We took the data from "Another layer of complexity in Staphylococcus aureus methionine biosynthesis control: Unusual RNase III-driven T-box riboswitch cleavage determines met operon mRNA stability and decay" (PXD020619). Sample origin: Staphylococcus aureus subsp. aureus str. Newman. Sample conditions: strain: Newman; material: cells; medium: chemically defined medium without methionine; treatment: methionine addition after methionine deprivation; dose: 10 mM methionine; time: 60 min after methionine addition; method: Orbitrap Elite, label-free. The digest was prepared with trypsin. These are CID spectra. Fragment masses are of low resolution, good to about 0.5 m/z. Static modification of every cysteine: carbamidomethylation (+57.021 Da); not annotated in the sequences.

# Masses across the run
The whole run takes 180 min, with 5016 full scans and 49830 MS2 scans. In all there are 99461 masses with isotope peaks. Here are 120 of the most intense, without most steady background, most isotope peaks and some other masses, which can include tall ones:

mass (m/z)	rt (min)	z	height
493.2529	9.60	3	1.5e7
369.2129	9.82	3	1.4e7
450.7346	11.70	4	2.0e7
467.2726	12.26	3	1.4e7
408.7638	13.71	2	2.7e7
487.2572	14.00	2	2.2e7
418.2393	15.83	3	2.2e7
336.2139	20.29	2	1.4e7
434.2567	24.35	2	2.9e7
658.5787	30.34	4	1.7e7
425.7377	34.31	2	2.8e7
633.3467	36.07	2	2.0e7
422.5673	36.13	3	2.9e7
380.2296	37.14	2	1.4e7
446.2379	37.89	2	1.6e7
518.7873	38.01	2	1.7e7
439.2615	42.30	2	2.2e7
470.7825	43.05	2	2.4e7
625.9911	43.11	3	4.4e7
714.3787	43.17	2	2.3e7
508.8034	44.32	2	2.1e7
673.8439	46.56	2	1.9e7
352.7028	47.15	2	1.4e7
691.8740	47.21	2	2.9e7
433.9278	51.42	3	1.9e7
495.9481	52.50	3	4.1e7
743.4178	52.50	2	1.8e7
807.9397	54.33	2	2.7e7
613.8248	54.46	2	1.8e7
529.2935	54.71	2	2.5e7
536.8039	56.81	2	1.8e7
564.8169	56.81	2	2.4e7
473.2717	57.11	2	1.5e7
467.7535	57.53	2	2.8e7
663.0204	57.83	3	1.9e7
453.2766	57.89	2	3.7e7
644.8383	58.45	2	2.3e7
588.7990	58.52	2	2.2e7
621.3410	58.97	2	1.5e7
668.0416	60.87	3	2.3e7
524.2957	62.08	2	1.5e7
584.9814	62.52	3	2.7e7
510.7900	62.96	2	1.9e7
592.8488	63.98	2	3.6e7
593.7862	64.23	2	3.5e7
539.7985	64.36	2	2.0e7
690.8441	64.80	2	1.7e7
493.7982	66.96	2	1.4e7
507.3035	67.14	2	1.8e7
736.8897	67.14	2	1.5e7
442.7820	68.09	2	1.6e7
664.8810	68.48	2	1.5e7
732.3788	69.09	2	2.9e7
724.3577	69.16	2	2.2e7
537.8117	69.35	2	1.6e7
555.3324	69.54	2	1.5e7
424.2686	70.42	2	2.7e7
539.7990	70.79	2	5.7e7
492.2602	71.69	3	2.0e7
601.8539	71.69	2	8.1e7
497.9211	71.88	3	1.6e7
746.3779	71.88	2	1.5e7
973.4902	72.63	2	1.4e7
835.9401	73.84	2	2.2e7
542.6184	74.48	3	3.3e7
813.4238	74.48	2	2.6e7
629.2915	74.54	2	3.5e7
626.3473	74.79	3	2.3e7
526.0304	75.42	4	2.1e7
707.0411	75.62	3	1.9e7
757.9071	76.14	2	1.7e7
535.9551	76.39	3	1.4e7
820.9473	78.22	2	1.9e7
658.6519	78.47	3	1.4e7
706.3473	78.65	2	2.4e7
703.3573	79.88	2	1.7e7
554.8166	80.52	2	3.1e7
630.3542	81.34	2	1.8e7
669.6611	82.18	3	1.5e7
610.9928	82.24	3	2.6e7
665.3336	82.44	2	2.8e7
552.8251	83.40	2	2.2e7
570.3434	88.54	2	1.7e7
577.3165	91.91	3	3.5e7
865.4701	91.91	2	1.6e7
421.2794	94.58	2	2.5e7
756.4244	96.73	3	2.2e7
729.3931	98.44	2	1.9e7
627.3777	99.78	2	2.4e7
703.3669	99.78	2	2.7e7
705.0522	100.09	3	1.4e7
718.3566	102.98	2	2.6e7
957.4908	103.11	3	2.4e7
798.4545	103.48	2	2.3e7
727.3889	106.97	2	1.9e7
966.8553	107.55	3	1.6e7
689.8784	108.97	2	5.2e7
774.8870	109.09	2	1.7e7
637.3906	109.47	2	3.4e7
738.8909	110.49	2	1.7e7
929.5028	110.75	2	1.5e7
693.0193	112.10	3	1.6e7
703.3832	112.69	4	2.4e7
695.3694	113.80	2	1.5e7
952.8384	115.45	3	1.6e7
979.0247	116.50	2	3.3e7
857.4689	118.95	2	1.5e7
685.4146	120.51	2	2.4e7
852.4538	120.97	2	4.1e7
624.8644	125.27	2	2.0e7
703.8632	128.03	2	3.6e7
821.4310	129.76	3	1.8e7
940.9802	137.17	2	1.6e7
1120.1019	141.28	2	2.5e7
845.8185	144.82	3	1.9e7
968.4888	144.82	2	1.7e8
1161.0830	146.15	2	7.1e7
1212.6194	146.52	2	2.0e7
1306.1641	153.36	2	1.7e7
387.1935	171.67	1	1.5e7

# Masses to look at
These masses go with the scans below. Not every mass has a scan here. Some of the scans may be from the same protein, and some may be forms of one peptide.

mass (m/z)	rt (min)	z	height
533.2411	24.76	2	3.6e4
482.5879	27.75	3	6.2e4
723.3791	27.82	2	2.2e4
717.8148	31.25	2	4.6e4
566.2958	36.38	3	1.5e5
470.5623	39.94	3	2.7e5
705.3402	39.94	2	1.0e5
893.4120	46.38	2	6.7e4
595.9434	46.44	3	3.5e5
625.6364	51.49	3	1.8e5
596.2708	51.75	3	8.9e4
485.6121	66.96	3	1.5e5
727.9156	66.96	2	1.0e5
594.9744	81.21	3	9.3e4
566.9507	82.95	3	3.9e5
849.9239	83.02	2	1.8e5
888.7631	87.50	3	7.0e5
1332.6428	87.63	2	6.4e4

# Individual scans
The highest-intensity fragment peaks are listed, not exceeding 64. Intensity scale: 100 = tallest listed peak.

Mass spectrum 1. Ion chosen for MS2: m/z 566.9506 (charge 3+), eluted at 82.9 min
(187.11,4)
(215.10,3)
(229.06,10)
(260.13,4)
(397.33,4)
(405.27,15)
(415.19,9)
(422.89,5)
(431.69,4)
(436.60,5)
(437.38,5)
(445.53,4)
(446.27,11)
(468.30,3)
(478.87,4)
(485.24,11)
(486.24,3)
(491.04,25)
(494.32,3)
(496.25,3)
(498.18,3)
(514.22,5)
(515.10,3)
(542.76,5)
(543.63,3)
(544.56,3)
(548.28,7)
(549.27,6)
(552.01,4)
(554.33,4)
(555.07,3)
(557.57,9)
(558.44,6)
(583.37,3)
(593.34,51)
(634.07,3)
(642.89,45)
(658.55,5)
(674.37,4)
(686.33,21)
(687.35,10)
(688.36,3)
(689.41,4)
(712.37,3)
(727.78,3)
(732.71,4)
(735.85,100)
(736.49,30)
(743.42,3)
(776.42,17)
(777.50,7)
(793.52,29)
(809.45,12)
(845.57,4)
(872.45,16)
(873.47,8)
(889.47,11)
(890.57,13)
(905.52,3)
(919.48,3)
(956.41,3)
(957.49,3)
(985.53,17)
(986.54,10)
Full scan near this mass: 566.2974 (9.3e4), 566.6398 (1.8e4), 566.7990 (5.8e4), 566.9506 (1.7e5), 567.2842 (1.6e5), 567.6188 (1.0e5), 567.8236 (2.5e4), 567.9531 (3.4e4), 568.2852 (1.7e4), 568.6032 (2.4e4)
Fragment matches:
- y5, 583.37
- y6 +E, 712.37
- y7 +P, 809.45
- y7^2, 405.27
- y8 +F, 956.41
- y8^2, 478.87
- y9^2 +K, 542.76
- y10^2 +T, 593.34
- y11^2 +V, 642.89
- y12^2 +W, 735.85
- y12^3, 491.04
- y13^2 +D, 793.52
- b2 +ID, 229.06
- b3 +W, 415.19
- b4 +V, 514.22
- b6 +TK, 743.42
- b7 +F, 890.57
- b8^2 +P, 494.32
- b4-H2O, 496.25
- b7-H2O, 872.45
- b8-H2O^2 or y12-H2O^3, 485.24
- b7-H2O M+1, 873.47
Proposed sequence: IDWVTKFPEGEYSK (99%)
From: Haloacid dehalogenase-like hydrolase (NWMN_2054, A0A0H3K9Q4)

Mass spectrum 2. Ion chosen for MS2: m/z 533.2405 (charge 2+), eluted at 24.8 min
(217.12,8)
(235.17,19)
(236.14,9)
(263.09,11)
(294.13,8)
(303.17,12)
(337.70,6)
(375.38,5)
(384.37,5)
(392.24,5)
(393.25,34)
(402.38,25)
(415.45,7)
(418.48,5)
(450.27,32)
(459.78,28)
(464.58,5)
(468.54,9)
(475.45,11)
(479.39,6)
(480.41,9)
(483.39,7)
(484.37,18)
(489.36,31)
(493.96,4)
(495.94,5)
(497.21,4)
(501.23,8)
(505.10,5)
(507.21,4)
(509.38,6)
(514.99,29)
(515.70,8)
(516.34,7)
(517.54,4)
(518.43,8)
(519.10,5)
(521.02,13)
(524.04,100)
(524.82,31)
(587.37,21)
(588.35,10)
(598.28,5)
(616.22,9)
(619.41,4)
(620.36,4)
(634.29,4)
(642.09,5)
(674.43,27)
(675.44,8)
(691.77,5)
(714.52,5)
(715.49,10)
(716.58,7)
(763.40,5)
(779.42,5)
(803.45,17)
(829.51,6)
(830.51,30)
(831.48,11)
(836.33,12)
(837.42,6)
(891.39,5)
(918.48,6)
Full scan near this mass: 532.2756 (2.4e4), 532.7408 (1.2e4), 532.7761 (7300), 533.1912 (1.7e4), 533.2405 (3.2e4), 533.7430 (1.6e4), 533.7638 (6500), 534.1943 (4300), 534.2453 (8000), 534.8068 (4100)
Fragment matches:
- y2 +QR, 303.17
- y3 +F, 450.27
- y4 +H, 587.37
- y4^2, 294.13
- y5 +S, 674.43
- y5^2, 337.70
- y6 +E, 803.45
- y6^2, 402.38
- y7 +D, 918.48
- y7^2, 459.78
- b2 +FD, 263.09
- b3 +E, 392.24
- b5 +SH, 616.22
- b6 +F, 763.40
- b7 +Q, 891.39
- y6-H2O^2, 393.25
- b5-H2O, 598.28
- a2, 235.17
- parent-H2O^2, 524.04
- y4 M+1, 588.35
- y5 M+1, 675.44
Proposed sequence: FDESHFQR (99%)
From: Uncharacterized protein (NWMN_1493, A0A0H3KD15)

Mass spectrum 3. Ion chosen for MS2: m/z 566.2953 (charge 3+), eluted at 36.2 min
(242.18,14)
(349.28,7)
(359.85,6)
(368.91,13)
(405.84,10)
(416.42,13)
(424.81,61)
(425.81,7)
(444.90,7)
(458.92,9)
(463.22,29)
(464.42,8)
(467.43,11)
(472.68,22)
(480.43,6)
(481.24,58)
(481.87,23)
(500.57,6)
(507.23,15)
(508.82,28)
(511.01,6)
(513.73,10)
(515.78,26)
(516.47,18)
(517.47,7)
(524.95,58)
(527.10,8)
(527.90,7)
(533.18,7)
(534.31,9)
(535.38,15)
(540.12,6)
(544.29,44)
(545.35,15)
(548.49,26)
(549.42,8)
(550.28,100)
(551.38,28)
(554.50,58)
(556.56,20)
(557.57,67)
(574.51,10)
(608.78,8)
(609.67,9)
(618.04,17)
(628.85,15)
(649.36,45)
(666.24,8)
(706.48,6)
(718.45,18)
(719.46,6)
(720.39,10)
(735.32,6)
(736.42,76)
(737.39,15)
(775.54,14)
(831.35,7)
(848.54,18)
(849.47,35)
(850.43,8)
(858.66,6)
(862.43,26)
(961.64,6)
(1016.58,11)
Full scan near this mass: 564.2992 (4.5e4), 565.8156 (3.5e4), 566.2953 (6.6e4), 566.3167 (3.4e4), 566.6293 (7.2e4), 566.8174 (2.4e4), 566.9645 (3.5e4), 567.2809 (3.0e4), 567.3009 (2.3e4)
Fragment matches:
- y3 +SSR, 349.28
- y4 +N, 463.22
- y5 +S, 550.28
- y6 +V, 649.36
- y7 +S, 736.42
- y7^2, 368.91
- y8 +I, 849.47
- b6, 720.39
- b7 +Q, 848.54
- b7^2, 424.81
- b8 +I, 961.64
- b8^2, 481.24
- b9^2 +S, 524.95
- b10^2 +V, 574.51
- b11^2 +S, 618.04
- b13^2 +NS, 718.45
- y5-NH3, 533.18
- y7-H2O^2, 359.85
- y9-H2O^2, 480.43
- b9-H2O^2, 515.78
- y5 M+1, 551.38
- y7 M+1, 737.39
- y8 M+1, 850.43
Proposed sequence: QNHVQLQISVSNSSR (99%)
From: Haloacid dehalogenase-like hydrolase (NWMN_2054, A0A0H3K9Q4)

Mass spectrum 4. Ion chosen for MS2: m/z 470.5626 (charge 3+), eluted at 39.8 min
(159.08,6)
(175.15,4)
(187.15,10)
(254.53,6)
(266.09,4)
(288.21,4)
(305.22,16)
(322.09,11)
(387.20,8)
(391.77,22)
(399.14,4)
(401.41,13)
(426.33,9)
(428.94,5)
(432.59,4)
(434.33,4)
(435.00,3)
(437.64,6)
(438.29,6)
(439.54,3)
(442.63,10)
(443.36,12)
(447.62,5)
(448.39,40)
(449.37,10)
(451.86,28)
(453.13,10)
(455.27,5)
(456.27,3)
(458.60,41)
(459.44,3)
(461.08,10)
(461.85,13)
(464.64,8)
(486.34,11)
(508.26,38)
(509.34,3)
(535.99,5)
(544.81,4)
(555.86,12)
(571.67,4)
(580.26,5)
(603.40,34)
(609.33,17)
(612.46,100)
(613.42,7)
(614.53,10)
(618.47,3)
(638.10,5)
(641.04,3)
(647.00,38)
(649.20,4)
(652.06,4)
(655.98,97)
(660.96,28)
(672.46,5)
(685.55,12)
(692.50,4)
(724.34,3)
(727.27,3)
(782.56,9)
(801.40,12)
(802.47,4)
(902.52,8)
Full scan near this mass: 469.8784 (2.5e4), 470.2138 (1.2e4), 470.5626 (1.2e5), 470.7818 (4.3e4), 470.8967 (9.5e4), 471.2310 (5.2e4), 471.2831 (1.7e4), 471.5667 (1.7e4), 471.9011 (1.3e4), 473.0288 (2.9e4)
Fragment matches:
- y1 +R, 175.15
- y2 +M(+15.99), 322.09
- y3 +W, 508.26
- y4 +T, 609.33
- y8^2, 555.86
- y9^2 +L, 612.46
- y10^2 +S, 655.98
- b2 +VS, 187.15
- b6, 672.46
- b7 +E, 801.40
- b7^2, 401.41
- b8 +T, 902.52
- b8^2, 451.86
- b9^2 +W, 544.81
- b10^2 +M(+15.99), 618.47
- y9-H2O^2, 603.40
- y10-H2O^2, 647.00
- y4^2 or y2-NH3, 305.22
- W immonium, 159.08
- y3 M+1, 509.34
- b7 M+1, 802.47
Proposed sequence: VSLKEDETWM(+15.99)R (99%)
From: Haloacid dehalogenase-like hydrolase (NWMN_2054, A0A0H3K9Q4)

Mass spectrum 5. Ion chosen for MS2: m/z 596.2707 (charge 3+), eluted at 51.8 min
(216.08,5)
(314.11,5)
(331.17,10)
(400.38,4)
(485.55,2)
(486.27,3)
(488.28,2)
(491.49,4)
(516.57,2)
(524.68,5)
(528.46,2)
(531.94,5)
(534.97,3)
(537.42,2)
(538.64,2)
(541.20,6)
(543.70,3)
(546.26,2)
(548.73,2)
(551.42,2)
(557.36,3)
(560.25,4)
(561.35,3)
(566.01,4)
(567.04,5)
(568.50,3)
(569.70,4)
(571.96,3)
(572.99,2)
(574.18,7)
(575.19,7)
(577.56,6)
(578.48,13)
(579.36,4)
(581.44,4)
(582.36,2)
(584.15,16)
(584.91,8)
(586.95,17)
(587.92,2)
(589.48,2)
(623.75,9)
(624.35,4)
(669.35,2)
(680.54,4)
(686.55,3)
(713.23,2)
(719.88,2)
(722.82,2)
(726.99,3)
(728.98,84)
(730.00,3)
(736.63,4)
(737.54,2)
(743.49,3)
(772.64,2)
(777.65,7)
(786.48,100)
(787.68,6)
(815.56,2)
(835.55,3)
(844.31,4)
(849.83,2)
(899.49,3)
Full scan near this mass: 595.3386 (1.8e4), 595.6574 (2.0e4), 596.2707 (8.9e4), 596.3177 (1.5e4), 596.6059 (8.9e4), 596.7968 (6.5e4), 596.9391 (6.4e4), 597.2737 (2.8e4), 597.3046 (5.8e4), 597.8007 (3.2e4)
Fragment matches:
- y8^2, 488.28
- y11^2 +N(+0.98)GV, 623.75
- y13^2 +PI, 728.98
- y14^2 +D, 786.48
- b2 +SQ, 216.08
- b5 +DPI, 541.20
- b9, 899.49
- b3 or y3-H2O, 331.17
Proposed sequence: SQDPIN(+0.98)GVSHSEWSSR (95%)
From: Haloacid dehalogenase-like hydrolase (NWMN_2054, A0A0H3K9Q4)

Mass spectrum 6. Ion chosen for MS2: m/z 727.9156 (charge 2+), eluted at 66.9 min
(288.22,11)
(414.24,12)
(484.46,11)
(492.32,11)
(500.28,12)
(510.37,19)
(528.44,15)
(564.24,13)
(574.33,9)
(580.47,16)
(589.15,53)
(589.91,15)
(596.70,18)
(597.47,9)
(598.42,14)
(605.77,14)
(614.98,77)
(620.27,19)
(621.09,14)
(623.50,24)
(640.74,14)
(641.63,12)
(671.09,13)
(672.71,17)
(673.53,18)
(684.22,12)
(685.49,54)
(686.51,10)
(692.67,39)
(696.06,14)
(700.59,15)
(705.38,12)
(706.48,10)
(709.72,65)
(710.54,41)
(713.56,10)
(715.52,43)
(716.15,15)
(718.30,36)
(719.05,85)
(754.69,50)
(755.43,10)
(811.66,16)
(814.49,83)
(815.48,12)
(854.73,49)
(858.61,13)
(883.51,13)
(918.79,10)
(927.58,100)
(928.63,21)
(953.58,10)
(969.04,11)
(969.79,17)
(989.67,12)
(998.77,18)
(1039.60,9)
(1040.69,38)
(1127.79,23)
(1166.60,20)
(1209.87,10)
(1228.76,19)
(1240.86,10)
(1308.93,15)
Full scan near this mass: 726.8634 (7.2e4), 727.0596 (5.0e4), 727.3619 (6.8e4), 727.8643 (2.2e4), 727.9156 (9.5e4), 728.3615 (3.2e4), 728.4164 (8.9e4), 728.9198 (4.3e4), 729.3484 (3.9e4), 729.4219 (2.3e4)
Fragment matches:
- y4, 484.46
- y5 +N, 598.42
- y6 +S, 685.49
- y7 +E, 814.49
- y8 +L, 927.58
- y9 +L, 1040.69
- y10 +S, 1127.79
- y11 +T, 1228.76
- y11^2, 614.98
- b5, 528.44
- b11, 1209.87
- b12 +V, 1308.93
- b5-H2O, 510.37
- b6-H2O, 623.50
- b9-H2O, 953.58
- parent-H2O^2, 719.05
- y6 M+1, 686.51
- y7 M+1, 815.48
- y8 M+1, 928.63
Proposed sequence: LLTSLLESNTHVK (99%)
From: Uncharacterized protein (NWMN_0910, A0A0H3KC04)

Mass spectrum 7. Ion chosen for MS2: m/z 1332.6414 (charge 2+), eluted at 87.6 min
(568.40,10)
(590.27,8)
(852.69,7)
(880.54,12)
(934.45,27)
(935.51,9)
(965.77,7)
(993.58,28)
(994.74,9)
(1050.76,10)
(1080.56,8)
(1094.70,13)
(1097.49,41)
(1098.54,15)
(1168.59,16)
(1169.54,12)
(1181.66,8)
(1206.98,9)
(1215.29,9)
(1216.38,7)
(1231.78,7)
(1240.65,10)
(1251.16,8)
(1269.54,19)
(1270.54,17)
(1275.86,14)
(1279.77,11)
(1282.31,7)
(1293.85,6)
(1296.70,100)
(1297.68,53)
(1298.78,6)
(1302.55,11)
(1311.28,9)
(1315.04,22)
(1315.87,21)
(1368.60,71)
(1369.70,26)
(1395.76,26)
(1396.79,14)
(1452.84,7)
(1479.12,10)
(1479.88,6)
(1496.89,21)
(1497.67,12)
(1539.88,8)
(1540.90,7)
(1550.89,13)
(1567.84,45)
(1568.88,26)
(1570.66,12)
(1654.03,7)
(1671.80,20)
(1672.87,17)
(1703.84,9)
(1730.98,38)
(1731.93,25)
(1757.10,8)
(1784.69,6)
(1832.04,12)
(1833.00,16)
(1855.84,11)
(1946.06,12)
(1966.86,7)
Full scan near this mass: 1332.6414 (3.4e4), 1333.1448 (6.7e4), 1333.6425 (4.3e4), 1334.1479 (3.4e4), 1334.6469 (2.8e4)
Fragment matches:
- y6, 590.27
- y9 +TNE, 934.45
- y10 +Y, 1097.49
- y11 +A, 1168.59
- y12 +T, 1269.54
- y13 +V, 1368.60
- y15 +SD, 1570.66
- y16 +T, 1671.80
- y18 +AL, 1855.84
- y24^2, 1275.86
- b5, 568.40
- b8 +IQA, 880.54
- b9 +L, 993.58
- b10 +T, 1094.70
- b11 +S, 1181.66
- b12 +D, 1296.70
- b13 +V, 1395.76
- b14 +T, 1496.89
- b15 +A, 1567.84
- b16 +Y, 1730.98
- b17 +T, 1832.04
- b18 +N, 1946.06
- y10-NH3, 1080.56
- y19-NH3, 1966.86
- b15-NH3, 1550.89
- a8, 852.69
- a9, 965.77
- a15, 1539.88
- y9 M+1, 935.51
- b9 M+1, 994.74
- y10 M+1, 1098.54
- y11 M+1, 1169.54
- y12 M+1, 1270.54
- b12 M+1, 1297.68
- y13 M+1, 1369.70
- b13 M+1, 1396.79
- b15 M+1, 1568.88
- y16 M+1, 1672.87
- b16 M+1, 1731.93
- b17 M+1, 1833.00
Proposed sequence: NARPEIQALTSDVTAYTNEEDGAAK (99%)
From: Haloacid dehalogenase-like hydrolase (NWMN_2054, A0A0H3K9Q4)

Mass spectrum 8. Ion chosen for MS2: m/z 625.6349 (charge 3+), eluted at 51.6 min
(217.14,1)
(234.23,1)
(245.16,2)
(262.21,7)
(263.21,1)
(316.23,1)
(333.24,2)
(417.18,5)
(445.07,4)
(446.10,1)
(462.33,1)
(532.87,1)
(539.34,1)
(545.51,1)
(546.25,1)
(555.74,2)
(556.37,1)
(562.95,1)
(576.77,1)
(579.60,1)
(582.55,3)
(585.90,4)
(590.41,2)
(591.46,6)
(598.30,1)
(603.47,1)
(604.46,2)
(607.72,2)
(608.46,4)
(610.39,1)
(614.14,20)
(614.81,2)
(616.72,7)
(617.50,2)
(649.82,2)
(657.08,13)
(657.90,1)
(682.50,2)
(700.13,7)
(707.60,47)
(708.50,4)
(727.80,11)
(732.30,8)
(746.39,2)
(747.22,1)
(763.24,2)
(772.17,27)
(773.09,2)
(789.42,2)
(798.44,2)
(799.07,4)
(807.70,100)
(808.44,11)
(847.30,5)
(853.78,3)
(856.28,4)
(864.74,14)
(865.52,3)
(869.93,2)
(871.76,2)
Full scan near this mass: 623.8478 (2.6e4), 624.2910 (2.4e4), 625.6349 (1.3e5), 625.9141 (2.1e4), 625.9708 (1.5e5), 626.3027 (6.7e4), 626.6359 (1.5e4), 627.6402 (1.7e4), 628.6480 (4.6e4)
Fragment matches:
- y10^2, 555.74
- y11^2 +A, 591.46
- y12^2 +M, 657.08
- y13^2 +T, 707.60
- y14^2 +E, 772.17
- y15^2 +A, 807.70
- b2 +FN, 262.21
- b3 +A, 333.24
- b15^2, 808.44
- b2-NH3, 245.16
- y16^2 or b16^2, 864.74
Proposed sequence: FNAETMAYQTDKGTGIK (99%)
From: Haloacid dehalogenase-like hydrolase (NWMN_2054, A0A0H3K9Q4)

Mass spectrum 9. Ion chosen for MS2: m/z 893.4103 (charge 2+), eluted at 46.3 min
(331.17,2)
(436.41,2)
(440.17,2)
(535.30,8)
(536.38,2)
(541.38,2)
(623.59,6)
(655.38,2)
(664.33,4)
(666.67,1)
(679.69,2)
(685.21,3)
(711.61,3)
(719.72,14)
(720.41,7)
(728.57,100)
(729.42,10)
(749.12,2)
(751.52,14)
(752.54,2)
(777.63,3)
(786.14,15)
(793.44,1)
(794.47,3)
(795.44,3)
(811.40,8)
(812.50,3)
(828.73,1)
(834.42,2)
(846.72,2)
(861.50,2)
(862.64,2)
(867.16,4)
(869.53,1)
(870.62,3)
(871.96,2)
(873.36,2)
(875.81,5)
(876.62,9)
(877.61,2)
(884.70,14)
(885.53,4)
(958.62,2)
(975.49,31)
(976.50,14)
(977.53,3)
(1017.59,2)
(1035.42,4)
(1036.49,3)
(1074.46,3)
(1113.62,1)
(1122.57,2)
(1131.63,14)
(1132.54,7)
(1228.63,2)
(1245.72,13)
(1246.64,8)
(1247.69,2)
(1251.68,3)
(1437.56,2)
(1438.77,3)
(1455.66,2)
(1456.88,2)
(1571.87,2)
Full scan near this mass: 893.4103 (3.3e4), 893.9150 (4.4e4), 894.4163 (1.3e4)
Compared with scan 5, this peptide measures about 0.98 Da lighter. Recurring here: that scan's b5, y11^2, y13^2 and y14^2.
Fragment matches:
- y4, 535.30
- y5 +E, 664.33
- y6 +S, 751.52
- y8 +SH, 975.49
- y9 +V, 1074.46
- y10 +G, 1131.63
- y11 +N, 1245.72
- y11^2, 623.59
- y13 +PI, 1455.66
- y13^2, 728.57
- y14^2 +D, 786.14
- b5, 541.38
- b6 +N, 655.38
- b8 +GV, 811.40
- b10 +SH, 1035.42
- b11 +S, 1122.57
- b12 +E, 1251.68
- y11-NH3, 1228.63
- y13-NH3, 1438.77
- b8-H2O, 793.44
- b8-NH3, 794.47
- b10-H2O, 1017.59
- y13-H2O^2 or b13^2, 719.72
- parent-H2O^2, 884.70
- y4 M+1, 536.38
- y6 M+1, 752.54
- b8 M+1, 812.50
- y8 M+1, 976.50
- b10 M+1, 1036.49
- y10 M+1, 1132.54
- y11 M+1, 1246.64
Proposed sequence: SQDPINGVSHSEWSSR (99%)
From: Haloacid dehalogenase-like hydrolase (NWMN_2054, A0A0H3K9Q4)

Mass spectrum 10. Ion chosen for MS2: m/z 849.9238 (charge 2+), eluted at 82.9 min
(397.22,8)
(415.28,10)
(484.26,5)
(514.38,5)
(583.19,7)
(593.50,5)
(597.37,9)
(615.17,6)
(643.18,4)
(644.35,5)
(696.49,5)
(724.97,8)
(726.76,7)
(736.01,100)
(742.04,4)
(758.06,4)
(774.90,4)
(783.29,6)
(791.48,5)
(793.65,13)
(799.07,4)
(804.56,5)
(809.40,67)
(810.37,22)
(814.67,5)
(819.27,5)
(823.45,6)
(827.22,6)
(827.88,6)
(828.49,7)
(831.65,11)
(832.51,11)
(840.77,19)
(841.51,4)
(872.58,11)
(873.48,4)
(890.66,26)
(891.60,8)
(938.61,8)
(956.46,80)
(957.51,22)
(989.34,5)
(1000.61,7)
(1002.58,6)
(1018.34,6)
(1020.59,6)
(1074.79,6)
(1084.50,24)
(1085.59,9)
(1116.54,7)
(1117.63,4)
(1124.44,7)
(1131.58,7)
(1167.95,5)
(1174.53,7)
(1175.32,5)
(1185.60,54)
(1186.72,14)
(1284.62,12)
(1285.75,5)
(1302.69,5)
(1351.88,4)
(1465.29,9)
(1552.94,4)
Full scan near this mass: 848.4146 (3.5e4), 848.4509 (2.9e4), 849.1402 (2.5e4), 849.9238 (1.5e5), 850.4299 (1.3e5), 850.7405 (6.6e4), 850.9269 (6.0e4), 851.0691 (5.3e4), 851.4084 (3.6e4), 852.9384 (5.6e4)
The same neutral mass as scan 1, in a different charge state and at about the same time. Recurring here: scan 1's b4, b7, y5, y7, y8, y10^2, y12^2 and y13^2.
Fragment matches:
- y5, 583.19
- y7 +PE, 809.40
- y8 +F, 956.46
- y9 +K, 1084.50
- y10 +T, 1185.60
- y10^2, 593.50
- y11 +V, 1284.62
- y12^2 +W, 736.01
- y13^2 +D, 793.65
- b3 +IDW, 415.28
- b4 +V, 514.38
- b7 +TKF, 890.66
- b9 +PE, 1116.54
- b11 +GE, 1302.69
- y7-H2O, 791.48
- b5-H2O, 597.37
- b7-H2O, 872.58
- y3 or b3-H2O, 397.22
- parent-H2O^2, 840.77
- y7 M+1, 810.37
- b7 M+1, 891.60
- y8 M+1, 957.51
- y9 M+1, 1085.59
- b9 M+1, 1117.63
- y10 M+1, 1186.72
Proposed sequence: IDWVTKFPEGEYSK (99%)
From: Haloacid dehalogenase-like hydrolase (NWMN_2054, A0A0H3K9Q4)

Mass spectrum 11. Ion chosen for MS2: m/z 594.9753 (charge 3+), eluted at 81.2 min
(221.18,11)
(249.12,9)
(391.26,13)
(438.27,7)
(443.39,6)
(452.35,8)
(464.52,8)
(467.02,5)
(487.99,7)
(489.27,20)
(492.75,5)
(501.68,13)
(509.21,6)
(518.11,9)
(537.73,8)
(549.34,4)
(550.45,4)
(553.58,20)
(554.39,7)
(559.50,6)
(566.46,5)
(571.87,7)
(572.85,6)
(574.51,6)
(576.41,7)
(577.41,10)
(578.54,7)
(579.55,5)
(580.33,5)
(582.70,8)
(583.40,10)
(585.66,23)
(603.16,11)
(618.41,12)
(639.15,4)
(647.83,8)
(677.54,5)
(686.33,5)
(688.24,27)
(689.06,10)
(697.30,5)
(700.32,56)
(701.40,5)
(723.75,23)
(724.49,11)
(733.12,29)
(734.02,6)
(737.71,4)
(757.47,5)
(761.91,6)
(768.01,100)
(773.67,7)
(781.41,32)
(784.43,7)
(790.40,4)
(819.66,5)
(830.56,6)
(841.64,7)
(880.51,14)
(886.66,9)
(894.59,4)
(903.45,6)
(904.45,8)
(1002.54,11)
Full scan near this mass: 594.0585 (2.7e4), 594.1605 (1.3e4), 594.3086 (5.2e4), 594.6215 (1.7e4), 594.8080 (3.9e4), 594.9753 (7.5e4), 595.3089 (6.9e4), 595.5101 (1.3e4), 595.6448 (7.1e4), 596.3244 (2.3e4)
Fragment matches:
- y4, 489.27
- y5 +E, 618.41
- y6 +Y, 781.41
- y6^2, 391.26
- y7 +V, 880.51
- y11^2, 686.33
- y12^2 +Y, 768.01
- y13^2 +F, 841.64
- b2 +TF, 249.12
- b6, 790.40
- b7 +L, 903.45
- b8 +V, 1002.54
- b8^2, 501.68
- b9^2 +Y, 583.40
- b10^2 +E, 647.83
- b12^2 +VE, 761.91
- a2, 221.18
Proposed sequence: TFYQHILVYEVENK (99%)
From: Uncharacterized protein (NWMN_0910, A0A0H3KC04)

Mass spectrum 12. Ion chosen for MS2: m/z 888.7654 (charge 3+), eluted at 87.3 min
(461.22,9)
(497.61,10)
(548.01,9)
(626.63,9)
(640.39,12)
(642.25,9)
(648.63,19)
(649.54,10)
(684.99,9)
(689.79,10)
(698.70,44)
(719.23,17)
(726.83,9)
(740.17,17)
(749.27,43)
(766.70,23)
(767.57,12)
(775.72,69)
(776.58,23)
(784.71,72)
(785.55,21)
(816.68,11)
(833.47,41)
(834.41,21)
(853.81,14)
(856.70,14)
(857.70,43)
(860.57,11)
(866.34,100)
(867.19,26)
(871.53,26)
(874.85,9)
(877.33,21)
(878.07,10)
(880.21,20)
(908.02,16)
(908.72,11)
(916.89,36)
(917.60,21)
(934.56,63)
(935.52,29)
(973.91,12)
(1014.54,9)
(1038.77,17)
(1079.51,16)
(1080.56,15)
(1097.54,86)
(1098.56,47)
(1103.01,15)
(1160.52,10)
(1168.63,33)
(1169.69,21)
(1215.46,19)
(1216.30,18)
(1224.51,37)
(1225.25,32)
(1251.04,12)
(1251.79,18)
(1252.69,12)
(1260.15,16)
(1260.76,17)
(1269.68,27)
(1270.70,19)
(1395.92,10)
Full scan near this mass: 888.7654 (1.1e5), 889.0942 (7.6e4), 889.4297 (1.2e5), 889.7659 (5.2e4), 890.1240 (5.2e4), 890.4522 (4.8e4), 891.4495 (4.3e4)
Same neutral mass as scan 7, in a different charge state and at about the same time. The peaks in common include scan 7's b13, y9, y10, y11 and y12.
Fragment matches:
- y5, 461.22
- y8 +NEE, 833.47
- y9 +T, 934.56
- y10 +Y, 1097.54
- y11 +A, 1168.63
- y12 +T, 1269.68
- y13^2 +V, 684.99
- b9^2, 497.61
- b10^2 +T, 548.01
- b13 +SDV, 1395.92
- b13^2, 698.70
- b14^2 +T, 749.27
- b15^2 +A, 784.71
- b16^2 +Y, 866.34
- b17^2 +T, 916.89
- b18^2 +N, 973.91
- b23^2, 1224.51
- b14-H2O^2, 740.17
- b15-H2O^2, 775.72
- y8 M+1, 834.41
- y9 M+1, 935.52
- y10 M+1, 1098.56
- y11 M+1, 1169.69
- y12 M+1, 1270.70
Proposed sequence: NARPEIQALTSDVTAYTNEEDGAAK (99%)
From: Haloacid dehalogenase-like hydrolase (NWMN_2054, A0A0H3K9Q4)

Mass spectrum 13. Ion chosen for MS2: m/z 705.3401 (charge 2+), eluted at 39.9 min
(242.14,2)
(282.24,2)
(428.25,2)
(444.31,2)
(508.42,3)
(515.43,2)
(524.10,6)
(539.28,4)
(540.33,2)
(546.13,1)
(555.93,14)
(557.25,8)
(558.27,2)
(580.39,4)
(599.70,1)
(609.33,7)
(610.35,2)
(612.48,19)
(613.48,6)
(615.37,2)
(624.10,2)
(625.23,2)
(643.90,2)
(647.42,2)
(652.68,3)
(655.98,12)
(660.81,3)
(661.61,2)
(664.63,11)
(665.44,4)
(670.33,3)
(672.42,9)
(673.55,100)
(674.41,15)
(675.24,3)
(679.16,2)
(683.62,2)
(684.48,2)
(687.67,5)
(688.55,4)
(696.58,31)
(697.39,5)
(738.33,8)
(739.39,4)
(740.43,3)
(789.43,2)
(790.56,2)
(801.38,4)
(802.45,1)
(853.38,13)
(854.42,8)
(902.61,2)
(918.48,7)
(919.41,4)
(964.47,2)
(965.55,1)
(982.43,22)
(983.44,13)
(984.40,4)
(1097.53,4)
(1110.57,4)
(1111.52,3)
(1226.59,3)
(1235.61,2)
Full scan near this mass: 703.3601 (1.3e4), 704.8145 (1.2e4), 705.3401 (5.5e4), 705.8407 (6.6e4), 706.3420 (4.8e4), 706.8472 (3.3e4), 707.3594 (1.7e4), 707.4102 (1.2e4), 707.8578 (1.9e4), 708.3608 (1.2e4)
Same neutral mass as scan 4, at another charge and at about the same time. The peaks in common include that scan's b6, b7, b8, y4, y8^2, y9^2 and y10^2.
Fragment matches:
- y4, 609.33
- y5 +E, 738.33
- y6 +D, 853.38
- y7 +E, 982.43
- y8 +K, 1110.57
- y8^2, 555.93
- y9^2 +L, 612.48
- y10^2 +S, 655.98
- b4, 428.25
- b5 +E, 557.25
- b6 +D, 672.42
- b7 +E, 801.38
- b8 +T, 902.61
- b10 +WM(+15.99), 1235.61
- y7-H2O, 964.47
- b3-H2O, 282.24
- b5-H2O, 539.28
- parent-H2O^2, 696.58
- b5 M+1, 558.27
- y4 M+1, 610.35
- y5 M+1, 739.39
- b7 M+1, 802.45
- y6 M+1, 854.42
- y7 M+1, 983.44
- y8 M+1, 1111.52
Proposed sequence: VSLKEDETWM(+15.99)R (99%)
From: Haloacid dehalogenase-like hydrolase (NWMN_2054, A0A0H3K9Q4)

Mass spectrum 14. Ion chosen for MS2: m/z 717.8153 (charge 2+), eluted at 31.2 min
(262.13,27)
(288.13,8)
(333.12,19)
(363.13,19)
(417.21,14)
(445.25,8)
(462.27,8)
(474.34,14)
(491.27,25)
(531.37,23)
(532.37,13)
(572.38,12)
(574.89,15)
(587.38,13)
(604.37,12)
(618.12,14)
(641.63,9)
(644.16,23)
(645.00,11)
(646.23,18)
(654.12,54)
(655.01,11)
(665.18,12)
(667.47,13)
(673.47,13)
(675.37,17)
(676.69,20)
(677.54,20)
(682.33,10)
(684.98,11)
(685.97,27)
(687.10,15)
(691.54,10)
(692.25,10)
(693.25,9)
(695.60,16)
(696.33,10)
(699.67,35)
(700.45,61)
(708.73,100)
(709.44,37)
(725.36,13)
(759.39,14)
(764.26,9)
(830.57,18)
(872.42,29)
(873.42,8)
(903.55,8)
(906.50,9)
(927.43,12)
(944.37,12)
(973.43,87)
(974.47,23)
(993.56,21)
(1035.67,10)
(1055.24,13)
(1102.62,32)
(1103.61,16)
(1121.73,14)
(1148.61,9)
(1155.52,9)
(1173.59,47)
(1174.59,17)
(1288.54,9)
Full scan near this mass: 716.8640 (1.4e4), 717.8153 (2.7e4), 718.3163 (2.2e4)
Fragment matches:
- y3 +TDK, 363.13
- y4 +Q, 491.27
- y6 +AY, 725.36
- y7 +M(+15.99), 872.42
- y8 +T, 973.43
- y9 +E, 1102.62
- y10 +A, 1173.59
- y10^2, 587.38
- b3 +FNA, 333.12
- b4 +E, 462.27
- b8, 944.37
- b11 +QTD, 1288.54
- b4-NH3, 445.25
- b6-H2O, 692.25
- b7-NH3, 764.26
- b8-NH3, 927.43
- a6, 682.33
- b2 or y2, 262.13
- b10-H2O or y10-H2O, 1155.52
- parent-H2O^2, 708.73
- y7 M+1, 873.42
- y8 M+1, 974.47
- y9 M+1, 1103.61
- y10 M+1, 1174.59
Proposed sequence: FNAETM(+15.99)AYQTDK (99%)
From: Haloacid dehalogenase-like hydrolase (NWMN_2054, A0A0H3K9Q4)

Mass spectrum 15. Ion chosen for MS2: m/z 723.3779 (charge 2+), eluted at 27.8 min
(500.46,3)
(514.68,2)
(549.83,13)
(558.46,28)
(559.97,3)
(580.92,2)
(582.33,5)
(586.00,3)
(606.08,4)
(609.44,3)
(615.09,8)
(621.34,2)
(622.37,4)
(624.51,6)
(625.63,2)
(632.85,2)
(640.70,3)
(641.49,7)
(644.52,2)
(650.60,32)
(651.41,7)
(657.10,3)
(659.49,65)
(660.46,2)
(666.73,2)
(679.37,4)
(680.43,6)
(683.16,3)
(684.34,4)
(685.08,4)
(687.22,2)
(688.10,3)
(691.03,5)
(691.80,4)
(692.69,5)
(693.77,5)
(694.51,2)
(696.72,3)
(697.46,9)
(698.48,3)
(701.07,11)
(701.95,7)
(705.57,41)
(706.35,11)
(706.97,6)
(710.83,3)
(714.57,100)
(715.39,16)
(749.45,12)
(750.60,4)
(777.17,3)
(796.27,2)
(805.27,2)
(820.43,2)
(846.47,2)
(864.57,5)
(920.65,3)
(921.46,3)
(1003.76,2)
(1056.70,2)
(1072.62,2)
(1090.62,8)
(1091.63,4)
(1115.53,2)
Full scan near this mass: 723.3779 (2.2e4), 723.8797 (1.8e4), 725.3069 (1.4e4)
Fragment matches:
- y6, 749.45
- y7 +D, 864.57
- y9 +PE, 1090.62
- y11^2 +AR, 659.49
- b5, 582.33
- b6 +D, 697.46
- b9 +RFD, 1115.53
- b9^2, 558.46
- y7-H2O, 846.47
- y9-H2O, 1072.62
- b6-H2O, 679.37
- b6-NH3, 680.43
- b11^2 or y11-H2O^2, 650.60
- parent-H2O^2, 714.57
- b6 M+1, 698.48
- y6 M+1, 750.60
- y9 M+1, 1091.63
Proposed sequence: QARPEDRFDIAK (98%)
From: Uncharacterized protein (NWMN_0910, A0A0H3KC04)

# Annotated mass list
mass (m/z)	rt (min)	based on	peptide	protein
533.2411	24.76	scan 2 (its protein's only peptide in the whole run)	FDESHFQR	Uncharacterized protein (A0A0H3KD15) (rests on one peptide)
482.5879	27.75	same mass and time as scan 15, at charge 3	QARPEDRFDIAK	Uncharacterized protein (A0A0H3KC04)
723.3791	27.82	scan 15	QARPEDRFDIAK	Uncharacterized protein (A0A0H3KC04)
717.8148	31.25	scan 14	FNAETM(+15.99)AYQTDK	Haloacid dehalogenase-like hydrolase (A0A0H3K9Q4)
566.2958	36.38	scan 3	QNHVQLQISVSNSSR	Haloacid dehalogenase-like hydrolase (A0A0H3K9Q4)
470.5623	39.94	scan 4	VSLKEDETWM(+15.99)R	Haloacid dehalogenase-like hydrolase (A0A0H3K9Q4)
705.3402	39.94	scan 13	VSLKEDETWM(+15.99)R	Haloacid dehalogenase-like hydrolase (A0A0H3K9Q4)
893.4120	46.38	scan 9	SQDPINGVSHSEWSSR	Haloacid dehalogenase-like hydrolase (A0A0H3K9Q4)
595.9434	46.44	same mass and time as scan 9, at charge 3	SQDPINGVSHSEWSSR	Haloacid dehalogenase-like hydrolase (A0A0H3K9Q4)
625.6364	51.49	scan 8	FNAETMAYQTDKGTGIK	Haloacid dehalogenase-like hydrolase (A0A0H3K9Q4)
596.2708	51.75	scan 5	SQDPIN(+0.98)GVSHSEWSSR	Haloacid dehalogenase-like hydrolase (A0A0H3K9Q4)
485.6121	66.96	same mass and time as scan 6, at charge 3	LLTSLLESNTHVK	Uncharacterized protein (A0A0H3KC04)
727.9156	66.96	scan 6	LLTSLLESNTHVK	Uncharacterized protein (A0A0H3KC04)
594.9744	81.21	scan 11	TFYQHILVYEVENK	Uncharacterized protein (A0A0H3KC04)
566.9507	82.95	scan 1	IDWVTKFPEGEYSK	Haloacid dehalogenase-like hydrolase (A0A0H3K9Q4)
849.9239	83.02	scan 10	IDWVTKFPEGEYSK	Haloacid dehalogenase-like hydrolase (A0A0H3K9Q4)
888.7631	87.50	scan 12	NARPEIQALTSDVTAYTNEEDGAAK	Haloacid dehalogenase-like hydrolase (A0A0H3K9Q4)
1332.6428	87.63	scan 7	NARPEIQALTSDVTAYTNEEDGAAK	Haloacid dehalogenase-like hydrolase (A0A0H3K9Q4)

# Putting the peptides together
- Scans 1, 3, 4, 5, 7, 8, 9, 10, 12, 13 and 14: 7 peptides of Haloacid dehalogenase-like hydrolase (NWMN_2054, A0A0H3K9Q4). These scans cover residues 113-123, 128-143, 151-164, 184-215 and 252-276 of its 285 residues.
- Scans 6, 11 and 15: 3 peptides of Uncharacterized protein (NWMN_0910, A0A0H3KC04). These scans cover residues 4-15, 52-65 and 131-143 of its 183 residues.